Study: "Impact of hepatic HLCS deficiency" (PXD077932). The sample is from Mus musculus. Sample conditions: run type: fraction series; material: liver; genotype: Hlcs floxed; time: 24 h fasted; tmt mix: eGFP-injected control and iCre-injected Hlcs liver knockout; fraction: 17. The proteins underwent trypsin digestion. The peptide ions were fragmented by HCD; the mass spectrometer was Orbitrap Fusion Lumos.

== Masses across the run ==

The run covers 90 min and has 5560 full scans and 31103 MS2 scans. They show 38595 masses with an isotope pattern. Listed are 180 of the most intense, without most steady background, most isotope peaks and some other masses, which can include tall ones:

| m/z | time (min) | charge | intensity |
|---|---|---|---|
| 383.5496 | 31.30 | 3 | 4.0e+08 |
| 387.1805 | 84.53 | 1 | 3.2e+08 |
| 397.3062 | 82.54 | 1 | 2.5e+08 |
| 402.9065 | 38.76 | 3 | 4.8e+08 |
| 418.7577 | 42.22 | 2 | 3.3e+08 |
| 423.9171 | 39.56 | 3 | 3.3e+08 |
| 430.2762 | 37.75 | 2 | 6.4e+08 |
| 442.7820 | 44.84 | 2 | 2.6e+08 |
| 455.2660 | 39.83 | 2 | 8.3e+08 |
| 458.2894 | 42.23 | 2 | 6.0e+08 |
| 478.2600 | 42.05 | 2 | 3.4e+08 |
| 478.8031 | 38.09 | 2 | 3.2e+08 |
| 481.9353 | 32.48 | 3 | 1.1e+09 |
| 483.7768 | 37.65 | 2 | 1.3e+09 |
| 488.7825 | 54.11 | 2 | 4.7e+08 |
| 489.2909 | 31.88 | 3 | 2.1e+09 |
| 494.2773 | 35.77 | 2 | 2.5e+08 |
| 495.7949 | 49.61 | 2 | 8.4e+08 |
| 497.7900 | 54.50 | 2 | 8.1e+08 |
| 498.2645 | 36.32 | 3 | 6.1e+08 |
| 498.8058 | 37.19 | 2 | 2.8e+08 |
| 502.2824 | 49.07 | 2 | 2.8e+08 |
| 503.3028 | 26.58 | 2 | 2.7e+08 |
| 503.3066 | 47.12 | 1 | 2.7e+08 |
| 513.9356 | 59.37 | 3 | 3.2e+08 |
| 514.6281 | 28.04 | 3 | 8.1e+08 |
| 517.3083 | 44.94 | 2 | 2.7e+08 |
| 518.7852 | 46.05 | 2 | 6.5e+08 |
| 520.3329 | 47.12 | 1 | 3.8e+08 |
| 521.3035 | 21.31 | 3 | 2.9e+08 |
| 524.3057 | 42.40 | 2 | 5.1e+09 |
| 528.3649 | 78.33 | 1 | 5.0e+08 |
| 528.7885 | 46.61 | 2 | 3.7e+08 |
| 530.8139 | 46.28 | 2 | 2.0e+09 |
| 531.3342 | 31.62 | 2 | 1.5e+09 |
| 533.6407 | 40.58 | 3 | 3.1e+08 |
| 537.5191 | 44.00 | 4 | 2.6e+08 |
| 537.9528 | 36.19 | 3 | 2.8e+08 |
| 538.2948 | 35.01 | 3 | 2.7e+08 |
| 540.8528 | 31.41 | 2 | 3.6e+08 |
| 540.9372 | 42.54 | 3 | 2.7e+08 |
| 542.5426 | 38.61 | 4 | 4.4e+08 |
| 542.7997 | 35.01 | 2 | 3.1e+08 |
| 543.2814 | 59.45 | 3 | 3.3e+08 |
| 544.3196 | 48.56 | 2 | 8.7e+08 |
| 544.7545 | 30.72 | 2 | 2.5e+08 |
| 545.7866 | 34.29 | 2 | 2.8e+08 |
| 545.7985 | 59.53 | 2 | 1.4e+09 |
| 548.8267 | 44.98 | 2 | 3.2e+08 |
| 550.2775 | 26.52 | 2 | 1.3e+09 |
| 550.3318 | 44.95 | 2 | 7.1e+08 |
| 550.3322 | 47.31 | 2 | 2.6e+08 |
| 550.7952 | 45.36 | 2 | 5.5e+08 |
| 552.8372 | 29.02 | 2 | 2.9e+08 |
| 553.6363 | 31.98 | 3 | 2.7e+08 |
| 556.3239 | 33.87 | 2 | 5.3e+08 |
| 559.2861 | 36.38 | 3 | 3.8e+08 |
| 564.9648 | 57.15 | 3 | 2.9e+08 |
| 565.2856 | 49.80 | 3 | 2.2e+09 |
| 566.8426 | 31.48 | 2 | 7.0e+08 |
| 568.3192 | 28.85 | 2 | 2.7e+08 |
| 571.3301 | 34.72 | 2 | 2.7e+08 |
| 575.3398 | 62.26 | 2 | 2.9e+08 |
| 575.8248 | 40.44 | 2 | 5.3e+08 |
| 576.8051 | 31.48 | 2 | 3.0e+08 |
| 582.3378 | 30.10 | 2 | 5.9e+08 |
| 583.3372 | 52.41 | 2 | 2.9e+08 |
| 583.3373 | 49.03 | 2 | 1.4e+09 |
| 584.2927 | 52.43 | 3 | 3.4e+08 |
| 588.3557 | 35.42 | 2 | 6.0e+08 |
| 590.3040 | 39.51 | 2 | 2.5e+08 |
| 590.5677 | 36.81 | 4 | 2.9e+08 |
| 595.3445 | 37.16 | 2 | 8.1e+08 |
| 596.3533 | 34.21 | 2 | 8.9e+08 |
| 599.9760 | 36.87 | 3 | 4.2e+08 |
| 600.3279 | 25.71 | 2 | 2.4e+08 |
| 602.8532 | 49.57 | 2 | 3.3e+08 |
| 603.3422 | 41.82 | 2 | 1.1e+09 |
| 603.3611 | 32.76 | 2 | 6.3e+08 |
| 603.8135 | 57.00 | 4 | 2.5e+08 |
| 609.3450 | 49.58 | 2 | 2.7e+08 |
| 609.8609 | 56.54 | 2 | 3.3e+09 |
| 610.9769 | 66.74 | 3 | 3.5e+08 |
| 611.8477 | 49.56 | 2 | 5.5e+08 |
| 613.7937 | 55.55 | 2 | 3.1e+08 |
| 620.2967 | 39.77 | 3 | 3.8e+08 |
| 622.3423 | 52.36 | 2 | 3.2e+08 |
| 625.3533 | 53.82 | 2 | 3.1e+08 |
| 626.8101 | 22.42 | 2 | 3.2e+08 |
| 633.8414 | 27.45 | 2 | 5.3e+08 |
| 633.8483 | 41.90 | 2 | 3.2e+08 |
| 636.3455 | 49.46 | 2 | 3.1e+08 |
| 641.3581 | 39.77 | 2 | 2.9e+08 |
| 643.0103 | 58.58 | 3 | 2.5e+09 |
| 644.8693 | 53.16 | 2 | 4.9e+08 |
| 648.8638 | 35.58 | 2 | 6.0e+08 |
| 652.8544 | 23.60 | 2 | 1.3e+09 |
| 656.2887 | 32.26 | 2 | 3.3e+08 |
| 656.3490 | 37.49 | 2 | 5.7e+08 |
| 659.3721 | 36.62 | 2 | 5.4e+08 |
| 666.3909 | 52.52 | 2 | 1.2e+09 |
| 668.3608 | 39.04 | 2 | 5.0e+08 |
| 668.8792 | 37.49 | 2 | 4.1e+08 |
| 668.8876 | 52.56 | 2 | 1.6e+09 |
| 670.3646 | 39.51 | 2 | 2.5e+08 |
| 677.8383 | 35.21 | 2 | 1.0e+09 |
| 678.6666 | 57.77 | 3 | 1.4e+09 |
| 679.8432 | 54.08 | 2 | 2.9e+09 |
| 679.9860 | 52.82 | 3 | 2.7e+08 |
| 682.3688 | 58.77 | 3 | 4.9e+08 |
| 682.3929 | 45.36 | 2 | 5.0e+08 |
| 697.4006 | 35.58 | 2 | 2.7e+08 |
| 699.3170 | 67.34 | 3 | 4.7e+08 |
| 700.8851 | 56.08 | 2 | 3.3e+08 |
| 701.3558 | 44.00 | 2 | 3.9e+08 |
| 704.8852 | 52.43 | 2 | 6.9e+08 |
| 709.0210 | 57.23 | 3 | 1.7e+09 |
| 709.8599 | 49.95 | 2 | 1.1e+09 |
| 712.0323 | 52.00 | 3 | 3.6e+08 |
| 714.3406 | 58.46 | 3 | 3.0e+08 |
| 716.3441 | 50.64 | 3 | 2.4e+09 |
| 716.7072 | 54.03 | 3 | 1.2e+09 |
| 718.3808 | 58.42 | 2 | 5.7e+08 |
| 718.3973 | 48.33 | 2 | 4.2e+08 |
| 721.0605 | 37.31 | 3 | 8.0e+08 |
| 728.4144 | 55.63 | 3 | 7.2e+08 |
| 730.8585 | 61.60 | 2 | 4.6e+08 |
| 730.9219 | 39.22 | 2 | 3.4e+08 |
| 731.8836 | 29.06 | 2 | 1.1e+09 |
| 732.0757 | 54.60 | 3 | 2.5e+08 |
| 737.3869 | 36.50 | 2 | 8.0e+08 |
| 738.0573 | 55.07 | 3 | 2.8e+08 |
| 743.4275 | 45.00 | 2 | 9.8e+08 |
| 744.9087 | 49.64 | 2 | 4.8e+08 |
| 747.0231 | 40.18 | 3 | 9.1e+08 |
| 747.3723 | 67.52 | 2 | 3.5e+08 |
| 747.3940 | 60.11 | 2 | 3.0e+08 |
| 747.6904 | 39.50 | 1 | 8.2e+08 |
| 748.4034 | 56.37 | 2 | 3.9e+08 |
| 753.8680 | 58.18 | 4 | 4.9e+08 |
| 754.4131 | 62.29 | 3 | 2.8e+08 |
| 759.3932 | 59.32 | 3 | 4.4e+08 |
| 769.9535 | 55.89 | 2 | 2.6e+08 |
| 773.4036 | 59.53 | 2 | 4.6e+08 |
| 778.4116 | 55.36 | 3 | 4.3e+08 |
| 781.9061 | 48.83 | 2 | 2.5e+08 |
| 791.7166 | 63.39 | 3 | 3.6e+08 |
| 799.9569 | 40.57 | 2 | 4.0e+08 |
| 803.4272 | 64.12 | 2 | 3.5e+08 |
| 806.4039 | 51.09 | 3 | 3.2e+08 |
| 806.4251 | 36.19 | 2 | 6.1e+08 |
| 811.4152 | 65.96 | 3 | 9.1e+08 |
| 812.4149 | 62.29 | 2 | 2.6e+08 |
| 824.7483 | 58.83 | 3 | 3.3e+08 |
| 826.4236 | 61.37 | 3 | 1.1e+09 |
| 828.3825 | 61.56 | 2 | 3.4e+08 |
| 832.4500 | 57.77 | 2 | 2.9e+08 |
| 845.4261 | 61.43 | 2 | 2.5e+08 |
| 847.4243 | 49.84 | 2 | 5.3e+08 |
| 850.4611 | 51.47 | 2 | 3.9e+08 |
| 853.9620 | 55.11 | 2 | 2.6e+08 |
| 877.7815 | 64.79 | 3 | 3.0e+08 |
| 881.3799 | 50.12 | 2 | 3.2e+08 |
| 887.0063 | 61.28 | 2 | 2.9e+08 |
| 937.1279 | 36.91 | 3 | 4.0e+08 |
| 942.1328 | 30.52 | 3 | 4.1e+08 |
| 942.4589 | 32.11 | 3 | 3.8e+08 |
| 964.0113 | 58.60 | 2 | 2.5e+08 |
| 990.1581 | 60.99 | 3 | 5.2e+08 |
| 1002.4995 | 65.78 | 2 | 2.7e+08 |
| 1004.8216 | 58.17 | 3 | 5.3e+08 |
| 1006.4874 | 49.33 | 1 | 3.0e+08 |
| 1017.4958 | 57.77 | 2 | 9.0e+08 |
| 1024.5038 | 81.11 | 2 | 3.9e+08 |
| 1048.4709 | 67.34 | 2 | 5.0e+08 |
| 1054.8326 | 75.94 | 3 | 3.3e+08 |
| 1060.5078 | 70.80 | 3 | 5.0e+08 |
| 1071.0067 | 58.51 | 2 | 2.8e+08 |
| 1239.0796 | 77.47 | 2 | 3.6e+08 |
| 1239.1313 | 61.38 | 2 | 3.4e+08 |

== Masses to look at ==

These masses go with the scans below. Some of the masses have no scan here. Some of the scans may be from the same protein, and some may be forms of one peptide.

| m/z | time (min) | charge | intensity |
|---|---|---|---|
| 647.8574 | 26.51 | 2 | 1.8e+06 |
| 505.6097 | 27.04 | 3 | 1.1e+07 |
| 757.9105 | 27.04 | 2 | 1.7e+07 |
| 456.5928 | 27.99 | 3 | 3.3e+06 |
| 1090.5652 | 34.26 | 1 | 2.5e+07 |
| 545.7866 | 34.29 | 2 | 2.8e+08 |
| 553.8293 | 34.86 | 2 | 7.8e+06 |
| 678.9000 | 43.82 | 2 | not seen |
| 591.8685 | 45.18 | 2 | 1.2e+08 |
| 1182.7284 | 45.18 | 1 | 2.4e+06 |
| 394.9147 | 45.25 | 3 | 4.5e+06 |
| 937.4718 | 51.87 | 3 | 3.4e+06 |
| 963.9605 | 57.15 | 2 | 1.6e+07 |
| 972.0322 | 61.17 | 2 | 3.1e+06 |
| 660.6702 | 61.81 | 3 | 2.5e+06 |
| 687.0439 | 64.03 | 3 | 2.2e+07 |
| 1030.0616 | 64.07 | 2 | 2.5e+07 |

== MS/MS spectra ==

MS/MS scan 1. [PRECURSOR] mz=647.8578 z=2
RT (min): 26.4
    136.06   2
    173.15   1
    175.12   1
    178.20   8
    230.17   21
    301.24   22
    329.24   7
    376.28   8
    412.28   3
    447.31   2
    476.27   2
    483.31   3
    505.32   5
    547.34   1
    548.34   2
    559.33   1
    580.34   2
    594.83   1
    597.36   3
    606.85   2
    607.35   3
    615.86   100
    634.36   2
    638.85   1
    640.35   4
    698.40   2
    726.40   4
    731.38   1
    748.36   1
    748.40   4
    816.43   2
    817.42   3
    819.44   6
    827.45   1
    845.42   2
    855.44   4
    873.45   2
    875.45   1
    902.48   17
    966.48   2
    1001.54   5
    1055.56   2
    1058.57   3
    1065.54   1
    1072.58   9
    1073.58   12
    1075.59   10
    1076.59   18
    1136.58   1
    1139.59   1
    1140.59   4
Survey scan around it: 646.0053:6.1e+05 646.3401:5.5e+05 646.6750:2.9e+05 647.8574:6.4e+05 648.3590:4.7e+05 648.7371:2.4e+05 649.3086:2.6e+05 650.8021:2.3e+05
Proposed peptides:
#1 [+229.1629]-VM[+15.9949]ANEEK[+229.1629] [99%]
Source protein: Serine/threonine-protein kinase TAO1 (Taok1, Q5F2E8)
Peak labels:
- 376.28: y1
- 505.32: y2
- 634.36: y3
- 748.40: y4
- 819.44: y5
- 966.48: y6
- 329.24: b1
- 476.27: b2
- 731.38: y4-NH3
- 902.48: y6-CH4SO
- 412.28: b2-CH4SO
- 483.31: b3-CH4SO
- 597.36: b4-CH4SO
- 726.40: b5-CH4SO
- 855.44: b6-CH4SO
- 301.24: a1
- 615.86: p-CH4SO++
- 638.85: p-H2O++
- 230.17: tag ion

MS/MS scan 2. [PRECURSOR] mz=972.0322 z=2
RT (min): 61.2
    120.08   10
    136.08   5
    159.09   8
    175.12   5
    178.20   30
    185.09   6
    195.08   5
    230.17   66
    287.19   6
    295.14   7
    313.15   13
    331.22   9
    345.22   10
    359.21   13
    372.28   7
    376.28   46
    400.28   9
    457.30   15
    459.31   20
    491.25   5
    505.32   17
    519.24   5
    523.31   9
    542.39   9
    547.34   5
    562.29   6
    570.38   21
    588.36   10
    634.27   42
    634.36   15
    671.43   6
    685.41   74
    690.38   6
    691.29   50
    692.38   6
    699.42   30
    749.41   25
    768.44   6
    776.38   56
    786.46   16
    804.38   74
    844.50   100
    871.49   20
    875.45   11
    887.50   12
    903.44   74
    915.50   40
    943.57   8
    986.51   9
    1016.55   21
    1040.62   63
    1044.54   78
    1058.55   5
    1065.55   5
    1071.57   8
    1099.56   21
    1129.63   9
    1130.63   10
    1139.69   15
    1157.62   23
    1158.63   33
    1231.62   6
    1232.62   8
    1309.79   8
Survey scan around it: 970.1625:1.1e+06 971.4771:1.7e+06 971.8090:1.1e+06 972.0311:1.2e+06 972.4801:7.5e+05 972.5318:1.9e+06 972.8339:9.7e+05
Proposed peptides:
#1 [+229.1629]-EC[+57.0215]DGIVPVPLEEK[+229.1629] [99%]
Source protein: Small ribosomal subunit protein bS6m (Mrps6, P58064)
Peak labels:
- 376.28: y1
- 505.32: y2
- 634.36: y3
- 844.50: y5
- 943.57: y6
- 1040.62: y7
- 1139.69: y8
- 1309.79: y10
- 359.21: b1
- 519.24: b2
- 634.27: b3
- 691.29: b4
- 804.38: b5
- 903.44: b6
- 1099.56: b8
- 331.22: a1
- 491.25: a2
- 776.38: a5
- 875.45: a6
- 1071.57: a8
- 230.17: tag ion
Another precursor seems to contribute: [+229.1629]-GLGLESEELPSQM[+15.9949]SSADWPEM[+15.9949]K[+229.1629] [z=3] - b2 400.28, b3 457.30, y2 523.31, b4 570.38, b5 699.42, y4 749.41, b6 786.46, b7 915.50, b8 1044.54, b9 1157.62

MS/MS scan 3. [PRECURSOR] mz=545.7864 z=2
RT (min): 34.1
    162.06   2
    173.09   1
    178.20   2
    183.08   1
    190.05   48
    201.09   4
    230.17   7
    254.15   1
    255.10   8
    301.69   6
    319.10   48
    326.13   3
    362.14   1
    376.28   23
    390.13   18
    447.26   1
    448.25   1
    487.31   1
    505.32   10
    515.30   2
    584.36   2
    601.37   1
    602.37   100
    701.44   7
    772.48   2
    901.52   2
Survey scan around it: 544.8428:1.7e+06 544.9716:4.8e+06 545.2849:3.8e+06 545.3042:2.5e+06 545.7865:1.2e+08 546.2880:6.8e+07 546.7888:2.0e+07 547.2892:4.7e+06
Proposed peptides:
#1 [+42.0106]-M[+15.9949]EAVPEK[+229.1629] [99%]
Source protein: Large ribosomal subunit protein uL30 (Rpl7, P14148)
Peak labels:
- 376.28: y1
- 505.32: y2
- 602.37: y3
- 701.44: y4
- 772.48: y5
- 901.52: y6
- 190.05: b1
- 319.10: b2
- 390.13: b3
- 487.31: y2-H2O
- 584.36: y3-H2O
- 255.10: b2-CH4SO
- 326.13: b3-CH4SO
- 162.06: a1
- 362.14: a3
- 173.09: internal EA-CO
- 183.08: internal EA-H2O
- 201.09: internal EA
- 230.17: tag ion

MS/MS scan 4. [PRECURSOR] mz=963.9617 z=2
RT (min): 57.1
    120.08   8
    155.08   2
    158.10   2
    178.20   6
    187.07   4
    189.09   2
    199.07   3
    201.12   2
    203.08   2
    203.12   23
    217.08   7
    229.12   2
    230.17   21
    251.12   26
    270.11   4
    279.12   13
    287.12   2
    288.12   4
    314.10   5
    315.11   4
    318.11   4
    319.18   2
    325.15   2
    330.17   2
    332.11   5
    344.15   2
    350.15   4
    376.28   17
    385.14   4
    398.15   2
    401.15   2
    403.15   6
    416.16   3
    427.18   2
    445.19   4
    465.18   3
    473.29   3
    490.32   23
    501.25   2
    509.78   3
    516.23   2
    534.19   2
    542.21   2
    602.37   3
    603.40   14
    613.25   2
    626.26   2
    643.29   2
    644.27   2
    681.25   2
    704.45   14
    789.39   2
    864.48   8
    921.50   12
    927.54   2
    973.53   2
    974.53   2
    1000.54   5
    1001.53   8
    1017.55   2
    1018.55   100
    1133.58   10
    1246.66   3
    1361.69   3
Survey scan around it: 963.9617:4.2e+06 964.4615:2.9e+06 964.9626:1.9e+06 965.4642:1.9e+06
Proposed peptides:
#1 FMADTDLDPGC[+57.0215]TLNK[+229.1629] [99%]
Source protein: Threonine--tRNA ligase 1, cytoplasmic (Tars1, Q9D0R2)
Peak labels:
- 376.28: y1
- 490.32: y2
- 603.40: y3
- 704.45: y4
- 864.48: y5
- 921.50: y6
- 1018.55: y7
- 509.78: y7++
- 1133.58: y8
- 1246.66: y9
- 1361.69: y10
- 789.39: y12++
- 279.12: b2
- 350.15: b3
- 465.18: b4
- 681.25: b6
- 473.29: y2-NH3
- 1000.54: y7-H2O
- 1001.53: y7-NH3
- 251.12: a2
- 155.08: internal PG
- 187.07: internal AD
- 189.09: internal DT-CO
- 199.07: internal DT-H2O
- 201.12: internal DL-CO
- 203.08: internal MA
- 217.08: internal DT
- 229.12: internal DL
- 270.11: internal DPG
- 288.12: internal ADT
- 314.10: internal DTD-H2O
- 315.11: internal PGC[+57.0215]
- 318.11: internal MAD
- 330.17: internal TDL
- 332.11: internal DTD
- 344.15: internal DLD
- 403.15: internal ADTD
- 416.16: internal PGC[+57.0215]T
- 445.19: internal DTDL
- 643.29: internal PGC[+57.0215]TLN
- 120.08: Imm-F
- 230.17: tag ion

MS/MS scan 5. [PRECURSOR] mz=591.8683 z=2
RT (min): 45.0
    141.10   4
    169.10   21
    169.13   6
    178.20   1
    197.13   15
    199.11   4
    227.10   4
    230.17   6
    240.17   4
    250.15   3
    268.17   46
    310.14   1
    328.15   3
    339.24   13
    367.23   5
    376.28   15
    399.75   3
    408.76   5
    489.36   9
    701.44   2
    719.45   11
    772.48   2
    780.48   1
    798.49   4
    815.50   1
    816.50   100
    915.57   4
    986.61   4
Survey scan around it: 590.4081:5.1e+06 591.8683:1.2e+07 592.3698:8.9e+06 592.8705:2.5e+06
Proposed peptides:
#1 VPAVPETLK[+229.1629] [99%]
Source protein: Large ribosomal subunit protein uL30 (Rpl7, P14148)
Peak labels:
- 376.28: y1
- 489.36: y2
- 719.45: y4
- 816.50: y5
- 408.76: y5++
- 915.57: y6
- 986.61: y7
- 197.13: b2
- 268.17: b3
- 367.23: b4
- 701.44: y4-H2O
- 798.49: y5-H2O
- 399.75: y5-H2O++
- 250.15: b3-H2O
- 169.13: a2
- 240.17: a3
- 339.24: a4
- 141.10: internal PA-CO
- 169.10: internal PA
- 199.11: internal PE-CO
- 227.10: internal PE
- 310.14: internal PET-H2O
- 328.15: internal PET
- 230.17: tag ion

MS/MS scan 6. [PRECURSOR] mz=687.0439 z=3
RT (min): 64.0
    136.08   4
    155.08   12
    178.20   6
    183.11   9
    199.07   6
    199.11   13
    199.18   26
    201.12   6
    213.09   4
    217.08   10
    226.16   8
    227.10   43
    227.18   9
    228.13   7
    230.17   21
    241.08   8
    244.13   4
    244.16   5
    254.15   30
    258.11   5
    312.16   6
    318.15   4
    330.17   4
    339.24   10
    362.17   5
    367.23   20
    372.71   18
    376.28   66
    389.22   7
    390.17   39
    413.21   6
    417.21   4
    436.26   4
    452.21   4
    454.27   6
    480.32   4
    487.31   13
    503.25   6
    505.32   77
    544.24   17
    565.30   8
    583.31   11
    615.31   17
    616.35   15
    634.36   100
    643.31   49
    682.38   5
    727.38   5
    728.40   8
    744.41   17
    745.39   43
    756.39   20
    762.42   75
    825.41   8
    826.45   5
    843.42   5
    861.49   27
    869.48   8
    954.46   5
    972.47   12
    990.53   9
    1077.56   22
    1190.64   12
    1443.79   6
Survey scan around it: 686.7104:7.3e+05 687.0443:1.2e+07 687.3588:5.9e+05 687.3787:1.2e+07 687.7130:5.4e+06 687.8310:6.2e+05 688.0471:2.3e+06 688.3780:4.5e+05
Proposed peptides:
#1 LLPEYPGVLSEVQEEK[+229.1629] [99%]
Source protein: Dihydrofolate reductase (Dhfr, P00375)
Peak labels:
- 376.28: y1
- 505.32: y2
- 634.36: y3
- 762.42: y4
- 861.49: y5
- 990.53: y6
- 1077.56: y7
- 1190.64: y8
- 1443.79: y11
- 227.18: b2
- 869.48: b8
- 487.31: y2-H2O
- 244.16: y2-H2O++
- 616.35: y3-H2O
- 744.41: y4-H2O
- 745.39: y4-NH3
- 372.71: y4-H2O++
- 199.18: a2
- 155.08: internal PG
- 183.11: internal LS-H2O
- 199.07: internal SE-H2O
- 199.11: internal PE-CO
- 201.12: internal LS
- 217.08: internal SE
- 227.10: internal PE
- 228.13: internal VQ
- 254.15: internal PGV
- 258.11: internal QE
- 312.16: internal LSE-H2O
- 318.15: internal YPG
- 330.17: internal LSE
- 367.23: internal PGVL
- 390.17: internal PEY
- 417.21: internal YPGV
- 454.27: internal PGVLS
- 503.25: internal LPEY
- 544.24: internal PEYPG
- 583.31: internal PGVLSE
- 643.31: internal PEYPGV
- 136.08: Imm-Y
- 230.17: tag ion

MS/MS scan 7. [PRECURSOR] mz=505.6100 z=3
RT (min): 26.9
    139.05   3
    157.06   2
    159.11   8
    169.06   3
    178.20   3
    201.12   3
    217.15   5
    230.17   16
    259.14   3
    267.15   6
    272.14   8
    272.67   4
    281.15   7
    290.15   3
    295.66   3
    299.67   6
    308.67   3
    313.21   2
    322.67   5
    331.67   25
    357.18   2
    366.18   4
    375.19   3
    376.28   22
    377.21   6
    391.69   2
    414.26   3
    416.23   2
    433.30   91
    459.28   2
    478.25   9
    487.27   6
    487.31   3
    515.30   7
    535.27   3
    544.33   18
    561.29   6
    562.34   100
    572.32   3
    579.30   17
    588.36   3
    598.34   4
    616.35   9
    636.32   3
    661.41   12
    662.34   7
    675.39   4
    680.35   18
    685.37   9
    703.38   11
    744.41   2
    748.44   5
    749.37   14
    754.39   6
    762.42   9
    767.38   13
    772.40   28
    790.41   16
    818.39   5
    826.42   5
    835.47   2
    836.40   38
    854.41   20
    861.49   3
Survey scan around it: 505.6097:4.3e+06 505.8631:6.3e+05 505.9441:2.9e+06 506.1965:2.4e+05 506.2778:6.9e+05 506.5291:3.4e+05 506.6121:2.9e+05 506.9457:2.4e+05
Proposed peptides:
#1 [+229.1629]-M[+15.9949]TTTSSVEGK[+229.1629] [99%]
Source protein: Dihydrofolate reductase (Dhfr, P00375)
Peak labels:
- 376.28: y1
- 433.30: y2
- 217.15: y2++
- 562.34: y3
- 661.41: y4
- 748.44: y5
- 835.47: y6
- 377.21: b1
- 478.25: b2
- 579.30: b3
- 680.35: b4
- 767.38: b5
- 854.41: b6
- 544.33: y3-H2O
- 272.67: y3-H2O++
- 414.26: b2-CH4SO
- 515.30: b3-CH4SO
- 561.29: b3-H2O
- 616.35: b4-CH4SO
- 662.34: b4-H2O
- 703.38: b5-CH4SO
- 749.37: b5-H2O
- 790.41: b6-CH4SO
- 836.40: b6-H2O
- 826.42: a6
- 375.19: internal TSSV
- 230.17: tag ion

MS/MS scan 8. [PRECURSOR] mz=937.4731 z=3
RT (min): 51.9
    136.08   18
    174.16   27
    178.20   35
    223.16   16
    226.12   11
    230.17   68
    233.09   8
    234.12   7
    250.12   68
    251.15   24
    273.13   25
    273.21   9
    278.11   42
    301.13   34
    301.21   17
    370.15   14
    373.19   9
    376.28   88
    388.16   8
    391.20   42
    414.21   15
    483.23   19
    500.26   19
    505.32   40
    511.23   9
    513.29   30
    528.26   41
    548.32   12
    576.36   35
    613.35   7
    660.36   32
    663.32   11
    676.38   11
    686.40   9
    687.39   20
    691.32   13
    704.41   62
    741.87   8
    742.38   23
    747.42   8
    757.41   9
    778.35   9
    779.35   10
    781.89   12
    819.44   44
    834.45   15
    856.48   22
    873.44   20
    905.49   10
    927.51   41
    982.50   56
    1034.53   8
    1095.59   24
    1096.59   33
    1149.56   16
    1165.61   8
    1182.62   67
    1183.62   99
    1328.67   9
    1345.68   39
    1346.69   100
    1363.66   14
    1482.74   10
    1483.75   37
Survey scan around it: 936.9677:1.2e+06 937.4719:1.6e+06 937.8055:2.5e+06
Proposed peptides:
#1 [+229.1629]-APDFPVAPQSHADVDEASAQGDK[+229.1629] [99%]
Source protein: Transforming, acidic coiled-coil containing protein 2 (Tacc2, E9Q8T1)
Peak labels:
- 376.28: y1
- 548.32: y3
- 676.38: y4
- 747.42: y5
- 834.45: y6
- 905.49: y7
- 1034.53: y8
- 1149.56: y9
- 1363.66: y11
- 301.21: b1
- 513.29: b3
- 660.36: b4
- 757.41: b5
- 856.48: b6
- 927.51: b7
- 781.89: b13++
- 273.21: a1
- 230.17: tag ion

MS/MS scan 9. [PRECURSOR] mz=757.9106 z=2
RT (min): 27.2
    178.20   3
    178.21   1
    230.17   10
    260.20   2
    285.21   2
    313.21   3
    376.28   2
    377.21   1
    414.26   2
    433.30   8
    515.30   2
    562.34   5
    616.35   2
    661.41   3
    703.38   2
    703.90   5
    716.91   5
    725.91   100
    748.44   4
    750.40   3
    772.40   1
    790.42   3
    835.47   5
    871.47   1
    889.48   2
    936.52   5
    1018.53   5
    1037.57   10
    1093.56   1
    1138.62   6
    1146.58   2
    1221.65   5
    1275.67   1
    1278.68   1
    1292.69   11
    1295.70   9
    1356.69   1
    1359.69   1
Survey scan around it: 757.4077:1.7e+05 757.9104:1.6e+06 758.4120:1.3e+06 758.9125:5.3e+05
Same neutral mass as scan 7, at another charge and at about the same time. Recurring here: that scan's b1, y1, y2, y3, y4, y5 and y6.
Proposed peptides:
#1 [+229.1629]-M[+15.9949]TTTSSVEGK[+229.1629] [99%]
Source protein: Dihydrofolate reductase (Dhfr, P00375)
Peak labels:
- 376.28: y1
- 433.30: y2
- 562.34: y3
- 661.41: y4
- 748.44: y5
- 835.47: y6
- 936.52: y7
- 1037.57: y8
- 1138.62: y9
- 377.21: b1
- 414.26: b2-CH4SO
- 515.30: b3-CH4SO
- 616.35: b4-CH4SO
- 703.38: b5-CH4SO
- 790.42: b6-CH4SO
- 889.48: b7-CH4SO
- 1018.53: b8-CH4SO
- 725.91: p-CH4SO++
- 230.17: tag ion

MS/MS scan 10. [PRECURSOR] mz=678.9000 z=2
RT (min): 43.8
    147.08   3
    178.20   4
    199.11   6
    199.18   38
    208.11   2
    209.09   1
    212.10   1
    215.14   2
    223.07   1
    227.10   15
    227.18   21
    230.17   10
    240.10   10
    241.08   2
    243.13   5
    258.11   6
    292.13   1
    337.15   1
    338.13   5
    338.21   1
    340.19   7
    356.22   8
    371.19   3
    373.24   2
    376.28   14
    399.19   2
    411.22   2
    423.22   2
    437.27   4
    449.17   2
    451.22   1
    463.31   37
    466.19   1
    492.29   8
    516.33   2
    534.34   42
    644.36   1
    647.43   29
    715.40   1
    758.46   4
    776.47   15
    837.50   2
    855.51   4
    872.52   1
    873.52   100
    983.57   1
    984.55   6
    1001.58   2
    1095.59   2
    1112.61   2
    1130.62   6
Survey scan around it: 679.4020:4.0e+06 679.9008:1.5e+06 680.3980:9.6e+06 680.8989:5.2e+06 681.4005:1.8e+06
Proposed peptides:
#1 LIEQPELASK[+229.1629] [99%]
Source protein: Dihydrofolate reductase (Dhfr, P00375)
Peak labels:
- 376.28: y1
- 463.31: y2
- 534.34: y3
- 647.43: y4
- 776.47: y5
- 873.52: y6
- 437.27: y6++
- 1001.58: y7
- 1130.62: y8
- 227.18: b2
- 356.22: b3
- 516.33: y3-H2O
- 758.46: y5-H2O
- 855.51: y6-H2O
- 983.57: y7-H2O
- 984.55: y7-NH3
- 492.29: y7-H2O++
- 1112.61: y8-H2O
- 338.21: b3-H2O
- 199.18: a2
- 199.11: internal PE-CO
- 209.09: internal PE-H2O
- 215.14: internal IE-CO
- 227.10: internal PE
- 240.10: internal EQ-H2O
- 243.13: internal IE
- 258.11: internal EQ
- 340.19: internal PEL
- 371.19: internal IEQ
- 411.22: internal PELA
- 230.17: tag ion

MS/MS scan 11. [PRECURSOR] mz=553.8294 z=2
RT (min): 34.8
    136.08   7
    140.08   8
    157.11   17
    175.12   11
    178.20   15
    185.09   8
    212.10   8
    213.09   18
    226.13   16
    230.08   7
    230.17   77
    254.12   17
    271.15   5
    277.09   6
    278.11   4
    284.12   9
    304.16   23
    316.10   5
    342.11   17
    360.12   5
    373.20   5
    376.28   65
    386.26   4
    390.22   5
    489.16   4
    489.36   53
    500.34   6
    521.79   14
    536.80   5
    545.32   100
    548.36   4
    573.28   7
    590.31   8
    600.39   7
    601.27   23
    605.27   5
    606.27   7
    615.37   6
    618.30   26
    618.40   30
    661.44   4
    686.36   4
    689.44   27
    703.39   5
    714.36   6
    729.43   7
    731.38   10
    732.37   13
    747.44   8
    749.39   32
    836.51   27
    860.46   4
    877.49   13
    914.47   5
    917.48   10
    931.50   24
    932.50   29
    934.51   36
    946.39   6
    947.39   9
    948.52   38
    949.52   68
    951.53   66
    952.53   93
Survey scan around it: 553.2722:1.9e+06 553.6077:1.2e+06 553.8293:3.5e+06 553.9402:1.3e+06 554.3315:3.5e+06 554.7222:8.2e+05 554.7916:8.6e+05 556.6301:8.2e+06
Proposed peptides:
#1 RNFAELK[+229.1629] [99%]
Source protein: Large ribosomal subunit protein uL30 (Rpl7, P14148)
Peak labels:
- 376.28: y1
- 489.36: y2
- 618.40: y3
- 689.44: y4
- 836.51: y5
- 271.15: b2
- 618.30: b5
- 731.38: b6
- 600.39: y3-H2O
- 254.12: b2-NH3
- 601.27: b5-NH3
- 714.36: b6-NH3
- 390.22: a3
- 590.31: a5
- 703.39: a6
- 545.32: p-NH3++
- 230.17: tag ion

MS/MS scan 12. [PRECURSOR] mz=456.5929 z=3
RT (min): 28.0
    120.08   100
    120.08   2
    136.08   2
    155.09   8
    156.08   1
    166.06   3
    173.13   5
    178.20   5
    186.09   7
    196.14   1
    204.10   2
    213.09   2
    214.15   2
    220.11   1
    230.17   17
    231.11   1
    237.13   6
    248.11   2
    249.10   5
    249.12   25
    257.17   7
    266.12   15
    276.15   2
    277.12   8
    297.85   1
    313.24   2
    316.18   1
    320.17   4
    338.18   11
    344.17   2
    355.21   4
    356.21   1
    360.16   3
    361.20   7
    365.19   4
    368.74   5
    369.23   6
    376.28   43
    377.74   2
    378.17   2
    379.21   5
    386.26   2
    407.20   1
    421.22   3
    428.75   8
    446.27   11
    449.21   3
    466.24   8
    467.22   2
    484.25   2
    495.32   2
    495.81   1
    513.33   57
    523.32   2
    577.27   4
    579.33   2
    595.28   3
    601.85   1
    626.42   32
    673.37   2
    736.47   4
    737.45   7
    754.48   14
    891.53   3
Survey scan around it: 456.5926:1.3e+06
Proposed peptides:
#1 FETVHQIHK[+229.1629] [99%]
Source protein: 55 kDa erythrocyte membrane protein (Mpp1, P70290)
Peak labels:
- 376.28: y1
- 513.33: y2
- 257.17: y2++
- 626.42: y3
- 754.48: y4
- 377.74: y4++
- 891.53: y5
- 446.27: y5++
- 495.81: y6++
- 277.12: b2
- 378.17: b3
- 495.32: y2-H2O
- 736.47: y4-H2O
- 737.45: y4-NH3
- 369.23: y4-NH3++
- 601.85: y8-H2O++
- 360.16: b3-H2O
- 249.12: a2
- 237.13: internal VH
- 266.12: internal HQ
- 320.17: internal TVH-H2O
- 338.18: internal TVH
- 365.19: internal VHQ
- 379.21: internal HQI
- 466.24: internal TVHQ
- 467.22: internal ETVH
- 120.08: Imm-F
- 230.17: tag ion

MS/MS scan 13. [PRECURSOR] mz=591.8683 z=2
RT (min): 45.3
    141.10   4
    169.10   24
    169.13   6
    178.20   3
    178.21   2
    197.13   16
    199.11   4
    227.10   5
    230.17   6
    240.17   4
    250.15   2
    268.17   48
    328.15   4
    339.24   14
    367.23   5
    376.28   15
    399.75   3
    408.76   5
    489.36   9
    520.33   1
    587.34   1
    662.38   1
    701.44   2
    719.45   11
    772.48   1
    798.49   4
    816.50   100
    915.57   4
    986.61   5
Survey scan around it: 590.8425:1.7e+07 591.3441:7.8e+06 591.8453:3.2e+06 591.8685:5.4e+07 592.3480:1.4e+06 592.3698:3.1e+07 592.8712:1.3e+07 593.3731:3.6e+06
The same precursor as scan 5 and at about the same time. Recurring here: scan 5's b4, y1, y2, y4, y5, y5++, y6 and y7.
Proposed peptides:
#1 VPAVPETLK[+229.1629] [99%]
Source protein: Large ribosomal subunit protein uL30 (Rpl7, P14148)
Peak labels:
- 376.28: y1
- 489.36: y2
- 719.45: y4
- 816.50: y5
- 408.76: y5++
- 915.57: y6
- 986.61: y7
- 197.13: b2
- 268.17: b3
- 367.23: b4
- 701.44: y4-H2O
- 798.49: y5-H2O
- 399.75: y5-H2O++
- 250.15: b3-H2O
- 169.13: a2
- 240.17: a3
- 339.24: a4
- 141.10: internal PA-CO
- 169.10: internal PA
- 199.11: internal PE-CO
- 227.10: internal PE
- 328.15: internal PET
- 230.17: tag ion

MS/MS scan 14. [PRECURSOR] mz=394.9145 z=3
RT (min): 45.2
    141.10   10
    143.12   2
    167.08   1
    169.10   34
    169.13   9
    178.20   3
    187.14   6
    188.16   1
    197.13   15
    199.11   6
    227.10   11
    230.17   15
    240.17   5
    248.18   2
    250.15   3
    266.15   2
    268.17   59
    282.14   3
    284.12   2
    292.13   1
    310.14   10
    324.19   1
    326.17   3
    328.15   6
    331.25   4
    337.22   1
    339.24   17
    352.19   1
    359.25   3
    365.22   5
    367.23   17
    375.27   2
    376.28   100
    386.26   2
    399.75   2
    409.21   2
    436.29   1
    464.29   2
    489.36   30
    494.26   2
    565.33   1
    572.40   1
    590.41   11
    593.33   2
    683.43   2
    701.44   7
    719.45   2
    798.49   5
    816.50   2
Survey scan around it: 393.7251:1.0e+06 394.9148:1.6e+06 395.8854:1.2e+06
Same neutral mass as scan 5, at another charge and at about the same time. Recurring here: that scan's b2, b3, b4, y1, y2, y4 and y5.
Proposed peptides:
#1 VPAVPETLK[+229.1629] [99%]
Source protein: Large ribosomal subunit protein uL30 (Rpl7, P14148)
Peak labels:
- 376.28: y1
- 489.36: y2
- 590.41: y3
- 719.45: y4
- 816.50: y5
- 197.13: b2
- 268.17: b3
- 367.23: b4
- 464.29: b5
- 593.33: b6
- 359.25: y1-NH3
- 572.40: y3-H2O
- 701.44: y4-H2O
- 798.49: y5-H2O
- 399.75: y5-H2O++
- 250.15: b3-H2O
- 169.13: a2
- 240.17: a3
- 339.24: a4
- 436.29: a5
- 565.33: a6
- 141.10: internal PA-CO
- 169.10: internal PA
- 199.11: internal PE-CO
- 227.10: internal PE
- 310.14: internal PET-H2O
- 326.17: internal VPE
- 328.15: internal PET
- 365.22: internal PAVP
- 494.26: internal PAVPE
- 230.17: tag ion

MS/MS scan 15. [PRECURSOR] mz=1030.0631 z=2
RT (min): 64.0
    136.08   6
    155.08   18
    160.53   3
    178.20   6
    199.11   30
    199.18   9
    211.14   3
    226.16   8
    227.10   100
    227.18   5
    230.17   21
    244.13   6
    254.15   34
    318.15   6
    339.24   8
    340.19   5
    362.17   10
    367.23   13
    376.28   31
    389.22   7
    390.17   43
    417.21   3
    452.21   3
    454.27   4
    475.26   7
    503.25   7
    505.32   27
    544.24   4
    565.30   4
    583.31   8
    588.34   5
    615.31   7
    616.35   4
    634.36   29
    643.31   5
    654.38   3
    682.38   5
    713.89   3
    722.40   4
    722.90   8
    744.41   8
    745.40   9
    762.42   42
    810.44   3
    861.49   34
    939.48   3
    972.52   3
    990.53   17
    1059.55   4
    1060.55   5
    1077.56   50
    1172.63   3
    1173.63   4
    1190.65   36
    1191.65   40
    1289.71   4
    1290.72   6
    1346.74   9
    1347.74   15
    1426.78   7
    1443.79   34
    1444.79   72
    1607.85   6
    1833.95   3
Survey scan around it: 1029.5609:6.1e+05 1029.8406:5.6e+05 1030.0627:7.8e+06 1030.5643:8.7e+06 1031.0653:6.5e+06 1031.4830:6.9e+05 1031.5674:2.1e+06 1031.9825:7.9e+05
The same neutral mass as scan 6, at another charge and at about the same time. The peaks in common include that scan's y2, y3, y4, y5, y6, y7, y8 and y11.
Proposed peptides:
#1 LLPEYPGVLSEVQEEK[+229.1629] [99%]
Source protein: Dihydrofolate reductase (Dhfr, P00375)
Peak labels:
- 376.28: y1
- 505.32: y2
- 634.36: y3
- 762.42: y4
- 861.49: y5
- 990.53: y6
- 1077.56: y7
- 1190.65: y8
- 1289.71: y9
- 1346.74: y10
- 1443.79: y11
- 722.40: y11++
- 227.18: b2
- 616.35: y3-H2O
- 744.41: y4-H2O
- 745.40: y4-NH3
- 972.52: y6-H2O
- 1059.55: y7-H2O
- 1172.63: y8-H2O
- 199.18: a2
- 155.08: internal PG
- 199.11: internal PE-CO
- 211.14: internal LP
- 227.10: internal PE
- 254.15: internal PGV
- 318.15: internal YPG
- 340.19: internal LPE
- 367.23: internal PGVL
- 390.17: internal PEY
- 417.21: internal YPGV
- 454.27: internal PGVLS
- 503.25: internal LPEY
- 544.24: internal PEYPG
- 583.31: internal PGVLSE
- 643.31: internal PEYPGV
- 136.08: Imm-Y
- 230.17: tag ion
- 1060.55: y7-H2O iso1
- 1173.63: y8-H2O iso1
- 1191.65: y8 iso1
- 1290.72: y9 iso1
- 1347.74: y10 iso1

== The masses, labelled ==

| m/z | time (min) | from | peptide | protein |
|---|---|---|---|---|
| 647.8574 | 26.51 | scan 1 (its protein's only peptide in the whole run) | [+229.1629]-VM[+15.9949]ANEEK[+229.1629] | Taok1 (rests on one peptide) |
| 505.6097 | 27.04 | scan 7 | [+229.1629]-M[+15.9949]TTTSSVEGK[+229.1629] | Dhfr |
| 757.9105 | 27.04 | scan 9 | [+229.1629]-M[+15.9949]TTTSSVEGK[+229.1629] | Dhfr |
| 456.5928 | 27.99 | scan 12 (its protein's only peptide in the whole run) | FETVHQIHK[+229.1629] | Mpp1 (rests on one peptide) |
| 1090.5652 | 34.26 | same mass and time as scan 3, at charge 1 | [+42.0106]-M[+15.9949]EAVPEK[+229.1629] | Rpl7 |
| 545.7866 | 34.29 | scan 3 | [+42.0106]-M[+15.9949]EAVPEK[+229.1629] | Rpl7 |
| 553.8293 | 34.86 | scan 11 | RNFAELK[+229.1629] | Rpl7 |
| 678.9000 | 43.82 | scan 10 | LIEQPELASK[+229.1629] | Dhfr |
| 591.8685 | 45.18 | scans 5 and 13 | VPAVPETLK[+229.1629] | Rpl7 |
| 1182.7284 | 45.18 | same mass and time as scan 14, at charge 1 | VPAVPETLK[+229.1629] | Rpl7 |
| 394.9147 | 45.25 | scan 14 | VPAVPETLK[+229.1629] | Rpl7 |
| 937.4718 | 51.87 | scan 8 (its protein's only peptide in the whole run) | [+229.1629]-APDFPVAPQSHADVDEASAQGDK[+229.1629] | Tacc2 (rests on one peptide) |
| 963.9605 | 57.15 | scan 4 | FMADTDLDPGC[+57.0215]TLNK[+229.1629] | Tars1 |
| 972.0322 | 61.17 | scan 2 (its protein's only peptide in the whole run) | [+229.1629]-EC[+57.0215]DGIVPVPLEEK[+229.1629] | Mrps6 (rests on one peptide) |
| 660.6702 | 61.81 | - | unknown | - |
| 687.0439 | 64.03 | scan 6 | LLPEYPGVLSEVQEEK[+229.1629] | Dhfr |
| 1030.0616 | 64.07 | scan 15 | LLPEYPGVLSEVQEEK[+229.1629] | Dhfr |

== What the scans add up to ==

- Scans 3, 5, 11, 13 and 14: 3 peptides of Large ribosomal subunit protein uL30 (Rpl7, P14148). These scans cover residues 1-7, 33-41 and 45-51 of its 270 residues.
- Scans 6, 7, 9, 10 and 15: 3 peptides of Dihydrofolate reductase (Dhfr, P00375). These scans cover residues 38-47, 100-109 and 159-174 of its 187 residues.